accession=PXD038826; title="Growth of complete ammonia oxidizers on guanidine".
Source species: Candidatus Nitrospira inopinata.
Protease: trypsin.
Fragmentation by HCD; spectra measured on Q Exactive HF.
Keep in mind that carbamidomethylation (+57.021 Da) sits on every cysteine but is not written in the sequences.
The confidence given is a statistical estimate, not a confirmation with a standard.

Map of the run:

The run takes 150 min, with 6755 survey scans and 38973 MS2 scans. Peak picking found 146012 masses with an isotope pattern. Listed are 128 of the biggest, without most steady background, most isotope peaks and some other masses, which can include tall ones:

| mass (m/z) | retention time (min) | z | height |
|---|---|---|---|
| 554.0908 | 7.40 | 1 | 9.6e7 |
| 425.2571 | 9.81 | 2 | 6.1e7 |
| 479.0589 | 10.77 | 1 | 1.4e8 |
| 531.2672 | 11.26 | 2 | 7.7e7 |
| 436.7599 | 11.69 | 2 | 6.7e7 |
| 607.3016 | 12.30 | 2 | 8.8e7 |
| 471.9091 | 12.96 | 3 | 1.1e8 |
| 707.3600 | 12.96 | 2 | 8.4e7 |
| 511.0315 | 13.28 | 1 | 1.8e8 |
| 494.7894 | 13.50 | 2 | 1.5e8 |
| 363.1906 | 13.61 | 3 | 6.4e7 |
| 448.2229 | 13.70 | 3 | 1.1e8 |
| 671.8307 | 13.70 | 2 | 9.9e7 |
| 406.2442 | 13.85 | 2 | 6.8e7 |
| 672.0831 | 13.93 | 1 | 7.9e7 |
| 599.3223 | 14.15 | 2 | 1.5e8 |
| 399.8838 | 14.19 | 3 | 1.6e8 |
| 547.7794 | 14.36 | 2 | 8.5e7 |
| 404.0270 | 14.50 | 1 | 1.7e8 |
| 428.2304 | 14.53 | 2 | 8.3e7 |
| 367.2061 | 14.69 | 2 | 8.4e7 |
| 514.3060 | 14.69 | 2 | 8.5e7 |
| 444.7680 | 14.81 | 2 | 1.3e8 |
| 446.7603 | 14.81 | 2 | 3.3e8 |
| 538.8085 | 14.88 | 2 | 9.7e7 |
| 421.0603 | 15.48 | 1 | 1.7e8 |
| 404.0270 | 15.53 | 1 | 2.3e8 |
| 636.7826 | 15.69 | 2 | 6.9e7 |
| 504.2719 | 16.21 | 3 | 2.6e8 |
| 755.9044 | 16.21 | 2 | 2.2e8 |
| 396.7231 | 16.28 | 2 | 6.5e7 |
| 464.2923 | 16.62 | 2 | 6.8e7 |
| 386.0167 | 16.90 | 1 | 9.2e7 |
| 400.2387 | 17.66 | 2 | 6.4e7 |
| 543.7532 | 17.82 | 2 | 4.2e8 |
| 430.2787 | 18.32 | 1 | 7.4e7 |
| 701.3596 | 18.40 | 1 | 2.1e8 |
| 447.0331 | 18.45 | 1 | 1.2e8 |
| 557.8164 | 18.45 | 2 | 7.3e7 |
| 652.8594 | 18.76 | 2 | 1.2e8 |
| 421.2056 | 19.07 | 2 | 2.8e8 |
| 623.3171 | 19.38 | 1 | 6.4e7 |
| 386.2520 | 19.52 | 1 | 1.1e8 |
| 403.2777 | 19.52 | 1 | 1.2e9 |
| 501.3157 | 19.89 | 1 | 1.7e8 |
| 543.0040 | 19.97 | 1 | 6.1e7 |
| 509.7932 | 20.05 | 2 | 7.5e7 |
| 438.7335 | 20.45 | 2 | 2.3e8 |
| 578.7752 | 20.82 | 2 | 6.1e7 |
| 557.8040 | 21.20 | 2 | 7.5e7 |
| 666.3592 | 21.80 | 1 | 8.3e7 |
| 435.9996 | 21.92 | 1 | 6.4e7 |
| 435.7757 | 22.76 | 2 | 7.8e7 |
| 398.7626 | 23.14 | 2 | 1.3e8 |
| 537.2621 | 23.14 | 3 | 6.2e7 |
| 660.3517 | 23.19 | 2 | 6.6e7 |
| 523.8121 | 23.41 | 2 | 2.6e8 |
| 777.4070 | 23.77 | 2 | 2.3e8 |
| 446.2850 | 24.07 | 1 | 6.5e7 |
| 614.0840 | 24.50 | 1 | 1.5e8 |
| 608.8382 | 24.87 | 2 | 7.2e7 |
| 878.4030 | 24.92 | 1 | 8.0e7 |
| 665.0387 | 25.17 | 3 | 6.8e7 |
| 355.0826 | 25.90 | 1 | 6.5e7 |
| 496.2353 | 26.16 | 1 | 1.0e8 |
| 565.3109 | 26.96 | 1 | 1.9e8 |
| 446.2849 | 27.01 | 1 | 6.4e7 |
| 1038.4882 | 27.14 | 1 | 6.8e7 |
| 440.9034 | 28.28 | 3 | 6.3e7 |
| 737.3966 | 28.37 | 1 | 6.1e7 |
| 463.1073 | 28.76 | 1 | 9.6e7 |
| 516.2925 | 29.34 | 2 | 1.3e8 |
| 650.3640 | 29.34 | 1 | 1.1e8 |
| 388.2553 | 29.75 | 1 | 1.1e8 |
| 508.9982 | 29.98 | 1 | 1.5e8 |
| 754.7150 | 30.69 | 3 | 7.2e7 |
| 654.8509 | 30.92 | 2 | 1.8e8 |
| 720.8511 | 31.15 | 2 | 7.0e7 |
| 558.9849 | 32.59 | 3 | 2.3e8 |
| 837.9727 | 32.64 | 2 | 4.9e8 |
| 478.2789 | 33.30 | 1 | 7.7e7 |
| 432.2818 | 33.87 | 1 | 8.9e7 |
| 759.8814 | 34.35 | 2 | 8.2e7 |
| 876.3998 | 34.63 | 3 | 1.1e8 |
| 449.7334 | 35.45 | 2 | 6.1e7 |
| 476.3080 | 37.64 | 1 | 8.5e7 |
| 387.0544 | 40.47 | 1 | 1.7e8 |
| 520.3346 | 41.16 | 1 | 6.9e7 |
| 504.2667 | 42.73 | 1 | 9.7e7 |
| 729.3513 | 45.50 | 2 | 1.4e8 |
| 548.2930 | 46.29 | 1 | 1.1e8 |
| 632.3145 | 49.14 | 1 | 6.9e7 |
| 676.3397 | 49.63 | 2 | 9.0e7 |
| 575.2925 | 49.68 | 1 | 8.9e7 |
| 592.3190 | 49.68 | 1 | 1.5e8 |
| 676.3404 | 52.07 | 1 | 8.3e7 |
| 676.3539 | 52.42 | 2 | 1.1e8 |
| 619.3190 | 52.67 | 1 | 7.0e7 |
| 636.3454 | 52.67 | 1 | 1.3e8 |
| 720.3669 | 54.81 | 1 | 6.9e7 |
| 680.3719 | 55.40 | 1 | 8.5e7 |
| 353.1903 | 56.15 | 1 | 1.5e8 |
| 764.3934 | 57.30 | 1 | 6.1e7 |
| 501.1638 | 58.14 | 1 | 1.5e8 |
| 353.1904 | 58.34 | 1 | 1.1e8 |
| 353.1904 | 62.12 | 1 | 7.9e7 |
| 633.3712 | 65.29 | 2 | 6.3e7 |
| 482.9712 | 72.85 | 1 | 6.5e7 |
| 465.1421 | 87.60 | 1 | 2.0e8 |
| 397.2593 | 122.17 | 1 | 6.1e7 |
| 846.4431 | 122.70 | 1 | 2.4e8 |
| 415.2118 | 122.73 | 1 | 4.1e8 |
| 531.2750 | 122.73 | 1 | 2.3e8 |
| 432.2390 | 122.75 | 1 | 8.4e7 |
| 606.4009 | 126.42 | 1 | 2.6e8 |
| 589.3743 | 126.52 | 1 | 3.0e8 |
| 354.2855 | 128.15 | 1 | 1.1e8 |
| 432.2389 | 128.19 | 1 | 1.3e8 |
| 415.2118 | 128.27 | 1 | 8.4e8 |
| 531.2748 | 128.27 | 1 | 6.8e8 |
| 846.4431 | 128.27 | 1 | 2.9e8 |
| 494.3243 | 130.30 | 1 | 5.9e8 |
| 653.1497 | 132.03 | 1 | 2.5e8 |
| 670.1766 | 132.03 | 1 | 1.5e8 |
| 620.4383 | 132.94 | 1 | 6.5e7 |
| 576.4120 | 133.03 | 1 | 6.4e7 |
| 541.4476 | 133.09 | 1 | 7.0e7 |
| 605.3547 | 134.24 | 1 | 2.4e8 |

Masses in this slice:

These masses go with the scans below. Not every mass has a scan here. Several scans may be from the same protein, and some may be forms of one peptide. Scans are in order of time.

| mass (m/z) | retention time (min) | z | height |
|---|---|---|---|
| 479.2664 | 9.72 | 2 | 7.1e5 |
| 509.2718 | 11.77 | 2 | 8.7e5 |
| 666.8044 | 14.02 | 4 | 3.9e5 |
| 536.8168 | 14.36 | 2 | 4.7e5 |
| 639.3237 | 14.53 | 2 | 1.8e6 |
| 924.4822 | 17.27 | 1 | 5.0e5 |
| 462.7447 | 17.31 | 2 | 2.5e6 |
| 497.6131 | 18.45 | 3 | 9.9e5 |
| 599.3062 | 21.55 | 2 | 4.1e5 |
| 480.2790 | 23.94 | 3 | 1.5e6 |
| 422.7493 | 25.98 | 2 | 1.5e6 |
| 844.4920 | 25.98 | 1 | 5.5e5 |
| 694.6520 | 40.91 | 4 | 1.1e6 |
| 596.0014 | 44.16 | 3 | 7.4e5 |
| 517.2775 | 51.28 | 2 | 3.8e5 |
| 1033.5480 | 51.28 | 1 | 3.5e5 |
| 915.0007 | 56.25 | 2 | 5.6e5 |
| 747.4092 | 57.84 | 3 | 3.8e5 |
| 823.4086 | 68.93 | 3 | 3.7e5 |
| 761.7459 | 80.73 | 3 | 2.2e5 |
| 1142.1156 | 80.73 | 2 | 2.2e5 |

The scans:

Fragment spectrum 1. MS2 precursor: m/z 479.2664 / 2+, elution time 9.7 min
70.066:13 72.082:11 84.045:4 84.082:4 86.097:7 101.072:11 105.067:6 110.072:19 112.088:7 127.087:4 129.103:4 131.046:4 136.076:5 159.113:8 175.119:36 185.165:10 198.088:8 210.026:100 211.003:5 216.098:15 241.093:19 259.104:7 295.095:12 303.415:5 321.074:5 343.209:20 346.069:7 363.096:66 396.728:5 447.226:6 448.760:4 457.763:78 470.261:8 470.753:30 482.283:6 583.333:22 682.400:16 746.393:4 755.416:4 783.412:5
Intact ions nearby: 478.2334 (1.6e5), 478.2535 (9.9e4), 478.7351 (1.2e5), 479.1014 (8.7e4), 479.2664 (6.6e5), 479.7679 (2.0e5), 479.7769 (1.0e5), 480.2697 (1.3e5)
Best match: [Carbamyl]-SQVTRPAR
Confidence: 0.90
Competing matches: none
Source protein: Ribonucleoside-diphosphate reductase subunit beta (NITINOP_0346, A0A0S4KQ89, Candidatus Nitrospira)
Fragment assignments: 70.066 = immonium P | 72.082 = immonium V | 84.045 = immonium Q-17 | 101.072 = immonium Q | 112.088 = immonium R-17 | 131.046 = b(1) | 175.119 = y(1) | 241.093 = b(2)-18 | 259.104 = b(2) | 343.209 = y(3) | 470.261 = precursor-18(2+) | 470.753 = precursor-17(2+) | 482.283 = y(4)-17 | 583.333 = y(5)-17 | 682.400 = y(6)-17 | 755.416 = a(7) | 783.412 = b(7)

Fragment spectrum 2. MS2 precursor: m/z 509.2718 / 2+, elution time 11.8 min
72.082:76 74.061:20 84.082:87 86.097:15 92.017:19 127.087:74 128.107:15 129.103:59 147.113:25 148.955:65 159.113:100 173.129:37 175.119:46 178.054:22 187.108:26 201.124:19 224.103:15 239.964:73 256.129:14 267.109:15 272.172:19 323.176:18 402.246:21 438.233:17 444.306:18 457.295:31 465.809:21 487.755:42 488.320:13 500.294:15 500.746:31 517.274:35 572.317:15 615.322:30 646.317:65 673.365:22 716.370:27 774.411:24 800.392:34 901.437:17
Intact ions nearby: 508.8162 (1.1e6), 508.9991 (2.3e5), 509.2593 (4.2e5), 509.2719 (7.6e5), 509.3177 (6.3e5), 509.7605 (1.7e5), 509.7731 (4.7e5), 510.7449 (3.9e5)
Best match: [Carbamyl]-VTKEDVQR
Confidence: 0.55
Competing matches: VTK[Carbamyl]EDVQR (confidence 0.35)
Source protein: Putative Zn-dependent peptidase, M16 family (NITINOP_1392, A0A0S4KRJ9, Candidatus Nitrospira)
Fragment assignments (top candidate): 72.082 = immonium V | 74.061 = immonium T | 84.082 = immonium K-17 | 175.119 = y(1) | 402.246 = y(3) | 438.233 = y(7)(2+) | 517.274 = y(4) | 646.317 = y(5) | 774.411 = y(6)

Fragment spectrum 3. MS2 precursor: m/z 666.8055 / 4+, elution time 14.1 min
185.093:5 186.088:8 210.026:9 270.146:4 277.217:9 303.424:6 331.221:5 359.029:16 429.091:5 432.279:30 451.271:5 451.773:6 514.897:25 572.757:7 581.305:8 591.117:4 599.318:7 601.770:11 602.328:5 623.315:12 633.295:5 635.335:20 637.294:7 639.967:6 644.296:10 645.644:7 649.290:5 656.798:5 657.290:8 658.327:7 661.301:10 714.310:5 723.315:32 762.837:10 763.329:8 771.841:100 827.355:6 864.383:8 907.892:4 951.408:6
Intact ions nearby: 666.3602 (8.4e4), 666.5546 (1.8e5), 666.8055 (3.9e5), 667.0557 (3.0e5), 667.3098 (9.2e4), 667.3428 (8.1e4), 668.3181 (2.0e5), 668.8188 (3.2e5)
Best match: IGQGGSVYSSGQPDGAGTCHGTEERR at M+1
Confidence: 0.90
Competing matches: none
Source protein: Uncharacterized protein (NITINOP_1433, A0A0S4KT95, Candidatus Nitrospira)
Fragment assignments: 186.088 = int GQ | 331.221 = y(2) | 514.897 = y(14)(3+) | 581.305 = b(7)-18 | 599.318 = b(7) | 601.770 = y(10)(2+) | 637.294 = y(11)(2+) | 656.798 = y(12)-18(2+) | 657.290 = y(12)-17(2+) | 714.310 = y(13)-18(2+) | 723.315 = y(13)(2+) | 762.837 = y(14)-18(2+) | 763.329 = y(14)-17(2+) | 771.841 = y(14)(2+) | 827.355 = y(15)-17(2+) | 864.383 = y(16)(2+) | 907.892 = y(17)(2+) | 951.408 = y(18)(2+)

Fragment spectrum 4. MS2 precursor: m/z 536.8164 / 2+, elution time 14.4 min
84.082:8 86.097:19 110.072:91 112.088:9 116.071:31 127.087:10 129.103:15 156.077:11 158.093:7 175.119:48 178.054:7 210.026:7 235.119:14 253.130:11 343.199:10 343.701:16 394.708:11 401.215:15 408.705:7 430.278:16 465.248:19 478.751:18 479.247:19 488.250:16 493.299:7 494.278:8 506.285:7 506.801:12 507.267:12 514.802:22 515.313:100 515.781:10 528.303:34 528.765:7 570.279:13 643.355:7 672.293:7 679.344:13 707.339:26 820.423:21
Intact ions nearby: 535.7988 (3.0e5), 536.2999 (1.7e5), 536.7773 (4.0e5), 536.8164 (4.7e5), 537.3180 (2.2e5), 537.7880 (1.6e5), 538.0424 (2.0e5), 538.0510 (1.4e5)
Best match: unassigned

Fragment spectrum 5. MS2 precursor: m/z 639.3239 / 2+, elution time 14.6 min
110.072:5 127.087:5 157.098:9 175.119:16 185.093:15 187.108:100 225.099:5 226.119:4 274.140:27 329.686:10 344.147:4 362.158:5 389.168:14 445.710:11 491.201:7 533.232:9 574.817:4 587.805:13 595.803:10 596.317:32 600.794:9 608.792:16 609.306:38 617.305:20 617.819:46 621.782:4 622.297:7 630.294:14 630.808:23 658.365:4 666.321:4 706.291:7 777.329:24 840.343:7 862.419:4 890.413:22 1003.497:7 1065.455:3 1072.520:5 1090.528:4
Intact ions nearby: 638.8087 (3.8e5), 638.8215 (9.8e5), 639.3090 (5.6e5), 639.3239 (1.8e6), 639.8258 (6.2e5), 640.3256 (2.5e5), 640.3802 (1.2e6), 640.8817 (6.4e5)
Best match: SHHESQALISPA at M+1
Confidence: 0.99
Competing matches: none
Source protein: Phosphoribosylglycinamide formyltransferase (purN, A0A0S4KT45, Candidatus Nitrospira)
Fragment assignments: 110.072 = immonium H | 157.098 = int SP-28 | 185.093 = int SP | 187.108 = y(2) | 225.099 = b(2) | 274.140 = y(3) | 344.147 = b(3)-18 | 362.158 = b(3) | 389.168 = b(7)(2+) | 445.710 = b(8)(2+) | 491.201 = b(4) | 706.291 = b(6) | 777.329 = b(7) | 862.419 = a(8) | 890.413 = b(8) | 1003.497 = b(9) | 1072.520 = b(10)-18 | 1090.528 = b(10)

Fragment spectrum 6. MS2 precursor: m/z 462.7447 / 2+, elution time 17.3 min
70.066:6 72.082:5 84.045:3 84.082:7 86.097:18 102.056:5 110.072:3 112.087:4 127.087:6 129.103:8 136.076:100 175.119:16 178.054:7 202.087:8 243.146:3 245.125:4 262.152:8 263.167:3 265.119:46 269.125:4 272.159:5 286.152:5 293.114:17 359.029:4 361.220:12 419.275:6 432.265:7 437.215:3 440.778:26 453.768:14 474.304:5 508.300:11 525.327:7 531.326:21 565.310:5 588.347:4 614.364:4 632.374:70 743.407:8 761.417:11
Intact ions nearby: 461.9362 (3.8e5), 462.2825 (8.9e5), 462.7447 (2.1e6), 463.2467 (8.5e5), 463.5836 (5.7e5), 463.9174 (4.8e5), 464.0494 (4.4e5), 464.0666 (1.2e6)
Best match: YETGLVSR
Confidence: 0.99
Competing matches: none
Source protein: Putative Cytochrome-b5 reductase (NITINOP_2221, A0A0S4KV26, Candidatus Nitrospira)
Fragment assignments: 72.082 = immonium V | 84.045 = immonium E-18 | 86.097 = immonium L/I | 102.056 = immonium E | 112.087 = immonium R-17 | 136.076 = immonium Y | 175.119 = y(1) | 245.125 = y(2)-17 | 262.152 = y(2) | 265.119 = a(2) | 272.159 = int TGL | 293.114 = b(2) | 361.220 = y(3) | 474.304 = y(4) | 531.326 = y(5) | 614.364 = y(6)-18 | 632.374 = y(6) | 743.407 = y(7)-18 | 761.417 = y(7)

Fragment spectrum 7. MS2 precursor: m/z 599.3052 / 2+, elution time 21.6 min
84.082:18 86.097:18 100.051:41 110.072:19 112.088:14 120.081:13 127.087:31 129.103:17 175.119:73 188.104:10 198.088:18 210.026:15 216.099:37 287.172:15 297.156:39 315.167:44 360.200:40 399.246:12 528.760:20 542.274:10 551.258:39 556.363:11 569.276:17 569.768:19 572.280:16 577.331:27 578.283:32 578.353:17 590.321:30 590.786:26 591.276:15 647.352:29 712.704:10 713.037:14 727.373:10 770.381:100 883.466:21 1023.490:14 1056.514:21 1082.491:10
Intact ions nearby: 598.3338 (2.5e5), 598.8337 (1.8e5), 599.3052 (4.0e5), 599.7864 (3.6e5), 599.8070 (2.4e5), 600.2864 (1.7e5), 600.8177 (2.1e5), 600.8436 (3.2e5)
Best match: RVYIDGGFDR
Confidence: 0.60
Competing matches: other (confidence 0.40)
Source protein: Phosphoribosylglycinamide formyltransferase (purN, A0A0S4KT45, Candidatus Nitrospira), if the peptide is right
Fragment assignments: 86.097 = immonium L/I | 112.088 = immonium R-17 | 120.081 = immonium F | 175.119 = y(1) | 551.258 = y(5) | 590.786 = precursor-17(2+) | 647.352 = b(5) | 1023.490 = b(9)

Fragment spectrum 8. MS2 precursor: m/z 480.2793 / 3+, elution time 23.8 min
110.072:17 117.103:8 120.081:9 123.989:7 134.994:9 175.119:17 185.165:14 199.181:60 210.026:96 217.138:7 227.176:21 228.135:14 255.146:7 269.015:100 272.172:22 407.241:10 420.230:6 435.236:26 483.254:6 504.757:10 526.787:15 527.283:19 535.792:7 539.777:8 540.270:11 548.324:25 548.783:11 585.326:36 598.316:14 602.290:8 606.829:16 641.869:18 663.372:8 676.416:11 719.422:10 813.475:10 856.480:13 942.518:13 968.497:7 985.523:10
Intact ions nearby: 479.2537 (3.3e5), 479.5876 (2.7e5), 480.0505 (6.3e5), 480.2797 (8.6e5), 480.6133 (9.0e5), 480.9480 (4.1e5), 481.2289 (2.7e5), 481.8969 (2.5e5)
Best match: none found

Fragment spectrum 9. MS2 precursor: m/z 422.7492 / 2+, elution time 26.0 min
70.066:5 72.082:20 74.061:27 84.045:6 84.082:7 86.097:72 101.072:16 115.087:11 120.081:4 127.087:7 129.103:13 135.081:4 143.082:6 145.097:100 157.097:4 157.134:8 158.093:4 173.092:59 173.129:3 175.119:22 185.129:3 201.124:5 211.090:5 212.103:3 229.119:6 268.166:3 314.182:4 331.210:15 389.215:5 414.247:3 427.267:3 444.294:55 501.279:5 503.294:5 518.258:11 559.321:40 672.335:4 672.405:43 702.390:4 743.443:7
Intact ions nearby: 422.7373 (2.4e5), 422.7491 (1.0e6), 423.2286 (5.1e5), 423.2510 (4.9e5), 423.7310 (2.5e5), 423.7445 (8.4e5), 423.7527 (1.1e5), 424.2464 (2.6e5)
Best match: TALDLGVR
Confidence: 0.99
Competing matches: none
Source protein: Peroxiredoxin family protein (NITINOP_1644, A0A0S4KW11, Candidatus Nitrospira)
Fragment assignments: 72.082 = immonium V | 74.061 = a(1) | 86.097 = immonium L/I | 129.103 = int GV-28 | 145.097 = a(2) | 157.097 = int GV | 157.134 = int AL-28 | 158.093 = y(1)-17 | 173.092 = b(2) | 175.119 = y(1) | 185.129 = int AL | 201.124 = int LD-28 | 229.119 = int LD | 268.166 = b(3)-18 | 314.182 = y(3)-17 | 331.210 = y(3) | 427.267 = y(4)-17 | 444.294 = y(4) | 559.321 = y(5) | 672.405 = y(6) | 743.443 = y(7)

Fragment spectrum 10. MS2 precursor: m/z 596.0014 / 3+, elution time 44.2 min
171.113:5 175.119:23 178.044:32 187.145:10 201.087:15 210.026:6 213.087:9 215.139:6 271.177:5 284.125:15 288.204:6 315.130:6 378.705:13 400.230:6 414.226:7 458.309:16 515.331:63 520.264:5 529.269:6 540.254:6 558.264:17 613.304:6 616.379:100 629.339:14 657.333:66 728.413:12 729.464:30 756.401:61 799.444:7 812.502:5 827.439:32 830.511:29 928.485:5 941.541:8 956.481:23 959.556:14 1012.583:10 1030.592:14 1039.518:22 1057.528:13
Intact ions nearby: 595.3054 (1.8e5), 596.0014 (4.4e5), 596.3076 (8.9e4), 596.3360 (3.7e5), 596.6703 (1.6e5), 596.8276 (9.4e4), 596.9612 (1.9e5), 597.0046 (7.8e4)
Best match: NRGETVVAETLTGGLLR
Confidence: 0.99
Competing matches: none
Source protein: Uncharacterized protein (NITINOP_0865, A0A0S4KR95, Candidatus Nitrospira)
Fragment assignments: 171.113 = int VA | 175.119 = y(1) | 187.145 = int TL-28 | 201.087 = int AE | 215.139 = int TL | 271.177 = y(2)-17 | 288.204 = y(2) | 378.705 = b(7)(2+) | 414.226 = b(8)(2+) | 458.309 = y(4) | 515.331 = y(5) | 520.264 = b(10)-18(2+) | 529.269 = b(10)(2+) | 540.254 = b(5)-18 | 558.264 = b(5) | 616.379 = y(6) | 629.339 = a(6) | 657.333 = b(6) | 729.464 = y(7) | 756.401 = b(7) | 799.444 = a(8) | 812.502 = y(8)-18 | 827.439 = b(8) | 830.511 = y(8) | 928.485 = a(9) | 941.541 = y(9)-18 | 956.481 = b(9) | 959.556 = y(9) | 1012.583 = y(10)-18 | 1030.592 = y(10) | 1039.518 = b(10)-18 | 1057.528 = b(10)

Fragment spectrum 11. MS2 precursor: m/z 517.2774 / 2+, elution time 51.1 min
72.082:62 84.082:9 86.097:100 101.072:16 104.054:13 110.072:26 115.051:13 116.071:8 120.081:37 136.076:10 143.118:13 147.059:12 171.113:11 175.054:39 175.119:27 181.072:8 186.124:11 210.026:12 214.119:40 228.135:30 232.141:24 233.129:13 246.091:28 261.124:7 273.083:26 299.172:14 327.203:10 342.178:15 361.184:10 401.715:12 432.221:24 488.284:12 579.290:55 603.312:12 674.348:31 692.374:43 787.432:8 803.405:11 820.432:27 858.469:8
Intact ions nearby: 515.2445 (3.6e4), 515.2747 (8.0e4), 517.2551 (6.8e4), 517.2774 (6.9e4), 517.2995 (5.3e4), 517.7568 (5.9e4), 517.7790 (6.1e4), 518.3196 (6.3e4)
Best match: [Carbamyl]-AVQLFAEGR
Confidence: 0.85
Competing matches: other (confidence 0.15)
Source protein: Phosphoribosylglycinamide formyltransferase (purN, A0A0S4KT45, Candidatus Nitrospira)
Fragment assignments: 72.082 = immonium V | 86.097 = immonium L/I | 101.072 = immonium Q | 115.051 = b(1) | 120.081 = immonium F | 175.119 = y(1) | 186.124 = a(2) | 214.119 = b(2) | 228.135 = int VQ | 232.141 = y(2) | 342.178 = b(3) | 361.184 = y(3) | 401.715 = y(7)-18(2+) | 432.221 = y(4) | 579.290 = y(5) | 692.374 = y(6) | 803.405 = y(7)-17 | 820.432 = y(7)

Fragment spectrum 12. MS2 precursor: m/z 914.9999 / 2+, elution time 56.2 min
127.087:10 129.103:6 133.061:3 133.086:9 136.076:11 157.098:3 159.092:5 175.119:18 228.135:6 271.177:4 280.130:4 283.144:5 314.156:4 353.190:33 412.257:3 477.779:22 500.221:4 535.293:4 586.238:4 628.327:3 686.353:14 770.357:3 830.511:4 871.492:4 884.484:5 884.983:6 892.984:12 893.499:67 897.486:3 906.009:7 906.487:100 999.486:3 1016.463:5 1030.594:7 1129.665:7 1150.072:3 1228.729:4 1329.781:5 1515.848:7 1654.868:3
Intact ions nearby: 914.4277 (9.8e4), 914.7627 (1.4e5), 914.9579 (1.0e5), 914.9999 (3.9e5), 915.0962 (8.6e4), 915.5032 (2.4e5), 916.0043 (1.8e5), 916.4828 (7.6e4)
Compared with scan 10, this peptide measures about 43.00 Da heavier. Recurring here: scan 10's y(1), y(8) and y(10). Moved by the same mass: scan 10's b(9) to 999.486.
Best match: [Carbamyl]-NRGETVVAETLTGGLLR
Confidence: 0.85
Competing matches: other (confidence 0.15)
Source protein: Uncharacterized protein (NITINOP_0865, A0A0S4KR95, Candidatus Nitrospira)
Fragment assignments: 175.119 = y(1) | 228.135 = int GGL | 271.177 = y(2)-17 | 314.156 = b(2) | 500.221 = b(4) | 686.353 = b(13)(2+) | 830.511 = y(8) | 906.009 = precursor-18(2+) | 906.487 = precursor-17(2+) | 999.486 = b(9) | 1030.594 = y(10) | 1129.665 = y(11) | 1228.729 = y(12) | 1329.781 = y(13) | 1515.848 = y(15) | 1654.868 = b(16)

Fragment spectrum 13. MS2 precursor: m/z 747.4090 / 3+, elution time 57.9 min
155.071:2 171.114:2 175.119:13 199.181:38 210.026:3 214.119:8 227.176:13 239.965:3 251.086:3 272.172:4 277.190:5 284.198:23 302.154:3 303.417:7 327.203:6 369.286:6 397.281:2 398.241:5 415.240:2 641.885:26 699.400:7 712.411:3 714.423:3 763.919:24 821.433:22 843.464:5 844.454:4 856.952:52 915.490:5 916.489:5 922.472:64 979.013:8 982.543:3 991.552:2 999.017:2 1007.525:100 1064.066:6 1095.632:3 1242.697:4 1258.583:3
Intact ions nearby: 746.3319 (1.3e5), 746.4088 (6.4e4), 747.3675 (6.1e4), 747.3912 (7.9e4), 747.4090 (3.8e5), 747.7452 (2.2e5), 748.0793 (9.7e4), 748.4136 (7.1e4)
Best match: LIGLMADEDAVIREAAAGAVVR
Confidence: 0.99
Competing matches: none
Source protein: HEAT repeat domain-containing protein (NITINOP_0142, A0A0S4KPL4, Candidatus Nitrospira)
Fragment assignments: 171.114 = int IG | 175.119 = y(1) | 199.181 = a(2) | 214.119 = int AAA | 227.176 = b(2) | 284.198 = b(3) | 302.154 = int GLM | 327.203 = int GAVV | 369.286 = a(4) | 397.281 = b(4) | 415.240 = int IGLM | 641.885 = y(13)(2+) | 699.400 = y(14)(2+) | 714.423 = y(8) | 763.919 = y(15)(2+) | 821.433 = y(16)(2+) | 843.464 = y(9) | 856.952 = y(17)(2+) | 922.472 = y(18)(2+) | 979.013 = y(19)(2+) | 982.543 = y(10)-17 | 999.017 = y(20)-17(2+) | 1007.525 = y(20)(2+) | 1064.066 = y(21)(2+) | 1095.632 = y(11)-17

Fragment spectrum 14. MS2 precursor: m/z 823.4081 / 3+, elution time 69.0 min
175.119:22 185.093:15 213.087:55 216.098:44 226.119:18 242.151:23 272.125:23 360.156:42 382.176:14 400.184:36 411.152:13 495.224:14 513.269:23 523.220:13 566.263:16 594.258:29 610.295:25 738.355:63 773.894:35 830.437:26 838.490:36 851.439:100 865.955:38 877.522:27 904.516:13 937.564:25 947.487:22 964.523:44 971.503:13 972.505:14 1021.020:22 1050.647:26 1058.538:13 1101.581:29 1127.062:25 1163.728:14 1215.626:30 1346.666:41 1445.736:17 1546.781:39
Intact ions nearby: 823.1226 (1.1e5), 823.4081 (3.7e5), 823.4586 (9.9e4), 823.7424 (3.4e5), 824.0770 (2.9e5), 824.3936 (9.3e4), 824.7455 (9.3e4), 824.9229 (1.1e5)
Best match: TNPDFYAITVMNHILGAGGFSSR
Confidence: 0.99
Competing matches: none
Source protein: Putative Zn-dependent peptidase, M16 family (NITINOP_1392, A0A0S4KRJ9, Candidatus Nitrospira)
Fragment assignments: 175.119 = y(1) | 185.093 = int PD-28 | 213.087 = int PD | 216.098 = b(2) | 242.151 = int LGA | 360.156 = int PDF | 382.176 = int FYA | 411.152 = b(4)-17 | 523.220 = int PDFY | 594.258 = int PDFYA | 610.295 = y(6) | 738.355 = y(8) | 773.894 = y(15)(2+) | 830.437 = y(16)(2+) | 851.439 = y(9) | 865.955 = y(17)(2+) | 947.487 = y(18)(2+) | 964.523 = y(10) | 1021.020 = y(19)(2+) | 1101.581 = y(11) | 1127.062 = y(21)(2+) | 1215.626 = y(12) | 1346.666 = y(13) | 1445.736 = y(14) | 1546.781 = y(15)

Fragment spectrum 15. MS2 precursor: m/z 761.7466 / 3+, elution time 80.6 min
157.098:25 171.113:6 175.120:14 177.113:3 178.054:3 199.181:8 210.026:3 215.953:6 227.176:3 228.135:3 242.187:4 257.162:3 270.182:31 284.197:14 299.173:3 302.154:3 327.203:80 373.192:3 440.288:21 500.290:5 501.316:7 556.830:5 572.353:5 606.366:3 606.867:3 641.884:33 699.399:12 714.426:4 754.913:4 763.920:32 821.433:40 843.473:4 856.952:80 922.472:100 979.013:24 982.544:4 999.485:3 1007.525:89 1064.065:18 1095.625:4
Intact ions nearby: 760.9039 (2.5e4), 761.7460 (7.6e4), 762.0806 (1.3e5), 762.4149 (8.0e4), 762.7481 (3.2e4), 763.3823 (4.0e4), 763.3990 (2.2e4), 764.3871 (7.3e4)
Against scan 13, this peptide measures about 43.01 Da heavier. Recurring here: that scan's y(14)(2+), y(15)(2+), y(16)(2+), y(17)(2+), y(18)(2+), y(19)(2+), y(20)(2+) and y(21)(2+). Moved by the same mass: scan 13's b(2) to 270.182, b(3) to 327.203, b(4) to 440.288.
Best match: [Carbamyl]-LIGLMADEDAVIREAAAGAVVR
Confidence: 0.90
Competing matches: none
Source protein: HEAT repeat domain-containing protein (NITINOP_0142, A0A0S4KPL4, Candidatus Nitrospira)
Fragment assignments: 157.098 = b(1) | 171.113 = int IG | 175.120 = y(1) | 228.135 = int GAV | 242.187 = a(2) | 257.162 = y(2)-17 | 270.182 = b(2) | 284.197 = int IGL | 299.173 = int AGAV | 302.154 = int GLM | 327.203 = b(3) | 373.192 = int GLMA | 440.288 = b(4) | 500.290 = y(10)(2+) | 501.316 = y(5) | 556.830 = y(11)(2+) | 572.353 = y(6) | 606.366 = y(12)(2+) | 606.867 = y(12)(2+)+i | 641.884 = y(13)(2+) | 699.399 = y(14)(2+) | 714.426 = y(8) | 754.913 = y(15)-18(2+) | 763.920 = y(15)(2+) | 821.433 = y(16)(2+) | 843.473 = y(9) | 856.952 = y(17)(2+) | 922.472 = y(18)(2+) | 979.013 = y(19)(2+) | 982.544 = y(10)-17 | 1007.525 = y(20)(2+) | 1064.065 = y(21)(2+) | 1095.625 = y(11)-17

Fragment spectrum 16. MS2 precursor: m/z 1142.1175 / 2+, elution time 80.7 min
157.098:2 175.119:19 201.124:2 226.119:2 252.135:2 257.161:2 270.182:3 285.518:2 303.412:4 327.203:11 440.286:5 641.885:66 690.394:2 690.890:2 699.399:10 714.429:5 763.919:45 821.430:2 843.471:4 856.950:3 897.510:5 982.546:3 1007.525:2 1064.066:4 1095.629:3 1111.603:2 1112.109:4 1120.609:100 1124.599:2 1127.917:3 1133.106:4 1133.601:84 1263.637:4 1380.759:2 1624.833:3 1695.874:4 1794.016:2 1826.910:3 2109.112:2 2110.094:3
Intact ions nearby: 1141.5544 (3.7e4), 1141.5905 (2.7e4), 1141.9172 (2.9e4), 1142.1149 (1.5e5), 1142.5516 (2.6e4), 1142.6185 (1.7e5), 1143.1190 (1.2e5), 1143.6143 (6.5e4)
Same neutral mass as scan 15, at another charge and at about the same time. Recurring here: scan 15's y(9), y(13)(2+), y(14)(2+), y(15)(2+), y(16)(2+), y(17)(2+), y(20)(2+) and y(21)(2+).
Best match: [Carbamyl]-LIGLMADEDAVIREAAAGAVVR
Confidence: 0.90
Competing matches: none
Source protein: HEAT repeat domain-containing protein (NITINOP_0142, A0A0S4KPL4, Candidatus Nitrospira)
Fragment assignments: 157.098 = b(1) | 175.119 = y(1) | 257.161 = y(2)-17 | 270.182 = b(2) | 327.203 = b(3) | 440.286 = b(4) | 641.885 = y(13)(2+) | 690.394 = y(14)-18(2+) | 690.890 = y(14)-17(2+) | 699.399 = y(14)(2+) | 714.429 = y(8) | 763.919 = y(15)(2+) | 821.430 = y(16)(2+) | 843.471 = y(9) | 856.950 = y(17)(2+) | 982.546 = y(10)-17 | 1007.525 = y(20)(2+) | 1064.066 = y(21)(2+) | 1095.629 = y(11)-17 | 1133.106 = precursor-18(2+) | 1133.601 = precursor-17(2+) | 1380.759 = y(14)-17 | 1624.833 = y(16)-17 | 1695.874 = y(17)-17 | 1826.910 = y(18)-17 | 2109.112 = b(21) | 2110.094 = y(21)-17

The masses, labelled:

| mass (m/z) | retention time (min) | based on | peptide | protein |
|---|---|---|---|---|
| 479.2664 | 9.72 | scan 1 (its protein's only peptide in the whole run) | [Carbamyl]-SQVTRPAR | Ribonucleoside-diphosphate reductase subunit beta (A0A0S4KQ89) (rests on one peptide) |
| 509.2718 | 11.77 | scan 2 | [Carbamyl]-VTKEDVQR (site uncertain) | Putative Zn-dependent peptidase, M16 family (A0A0S4KRJ9) |
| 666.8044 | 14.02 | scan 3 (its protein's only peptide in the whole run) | IGQGGSVYSSGQPDGAGTCHGTEERR at M+1 | Uncharacterized protein (A0A0S4KT95) (rests on one peptide) |
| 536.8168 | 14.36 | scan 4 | unknown | - |
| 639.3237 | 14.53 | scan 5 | SHHESQALISPA at M+1 | purN |
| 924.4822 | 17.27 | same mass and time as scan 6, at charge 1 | YETGLVSR | Putative Cytochrome-b5 reductase (A0A0S4KV26) |
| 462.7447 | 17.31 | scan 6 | YETGLVSR | Putative Cytochrome-b5 reductase (A0A0S4KV26) |
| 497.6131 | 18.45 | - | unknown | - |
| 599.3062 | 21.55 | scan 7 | RVYIDGGFDR (uncertain) | purN, if the peptide is right |
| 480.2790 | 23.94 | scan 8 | unknown | - |
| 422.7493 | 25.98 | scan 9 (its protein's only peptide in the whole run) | TALDLGVR | Peroxiredoxin family protein (A0A0S4KW11) (rests on one peptide) |
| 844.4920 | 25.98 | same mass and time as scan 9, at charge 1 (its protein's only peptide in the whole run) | TALDLGVR | Peroxiredoxin family protein (A0A0S4KW11) (rests on one peptide) |
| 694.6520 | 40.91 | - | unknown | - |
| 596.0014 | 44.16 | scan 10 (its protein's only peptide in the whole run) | NRGETVVAETLTGGLLR | Uncharacterized protein (A0A0S4KR95) (rests on one peptide) |
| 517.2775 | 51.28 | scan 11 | [Carbamyl]-AVQLFAEGR | purN |
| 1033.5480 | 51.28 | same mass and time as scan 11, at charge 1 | [Carbamyl]-AVQLFAEGR | purN |
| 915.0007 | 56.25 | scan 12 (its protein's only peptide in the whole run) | [Carbamyl]-NRGETVVAETLTGGLLR | Uncharacterized protein (A0A0S4KR95) (rests on one peptide) |
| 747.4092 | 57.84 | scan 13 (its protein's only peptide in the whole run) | LIGLMADEDAVIREAAAGAVVR | HEAT repeat domain-containing protein (A0A0S4KPL4) (rests on one peptide) |
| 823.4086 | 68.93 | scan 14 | TNPDFYAITVMNHILGAGGFSSR | Putative Zn-dependent peptidase, M16 family (A0A0S4KRJ9) |
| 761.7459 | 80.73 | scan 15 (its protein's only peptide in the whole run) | [Carbamyl]-LIGLMADEDAVIREAAAGAVVR | HEAT repeat domain-containing protein (A0A0S4KPL4) (rests on one peptide) |
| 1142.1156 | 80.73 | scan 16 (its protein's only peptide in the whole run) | [Carbamyl]-LIGLMADEDAVIREAAAGAVVR | HEAT repeat domain-containing protein (A0A0S4KPL4) (rests on one peptide) |

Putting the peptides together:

- Scans 2 and 14: 2 peptides of Putative Zn-dependent peptidase, M16 family (NITINOP_1392, A0A0S4KRJ9, Candidatus Nitrospira). These scans cover residues 283-305 and 416-423 of its 449 residues.
- Scans 5 and 11: 2 peptides of Phosphoribosylglycinamide formyltransferase (purN, A0A0S4KT45, Candidatus Nitrospira). These scans cover residues 192-200 and 217-228 of its 228 residues. Scan 7 may belong here too.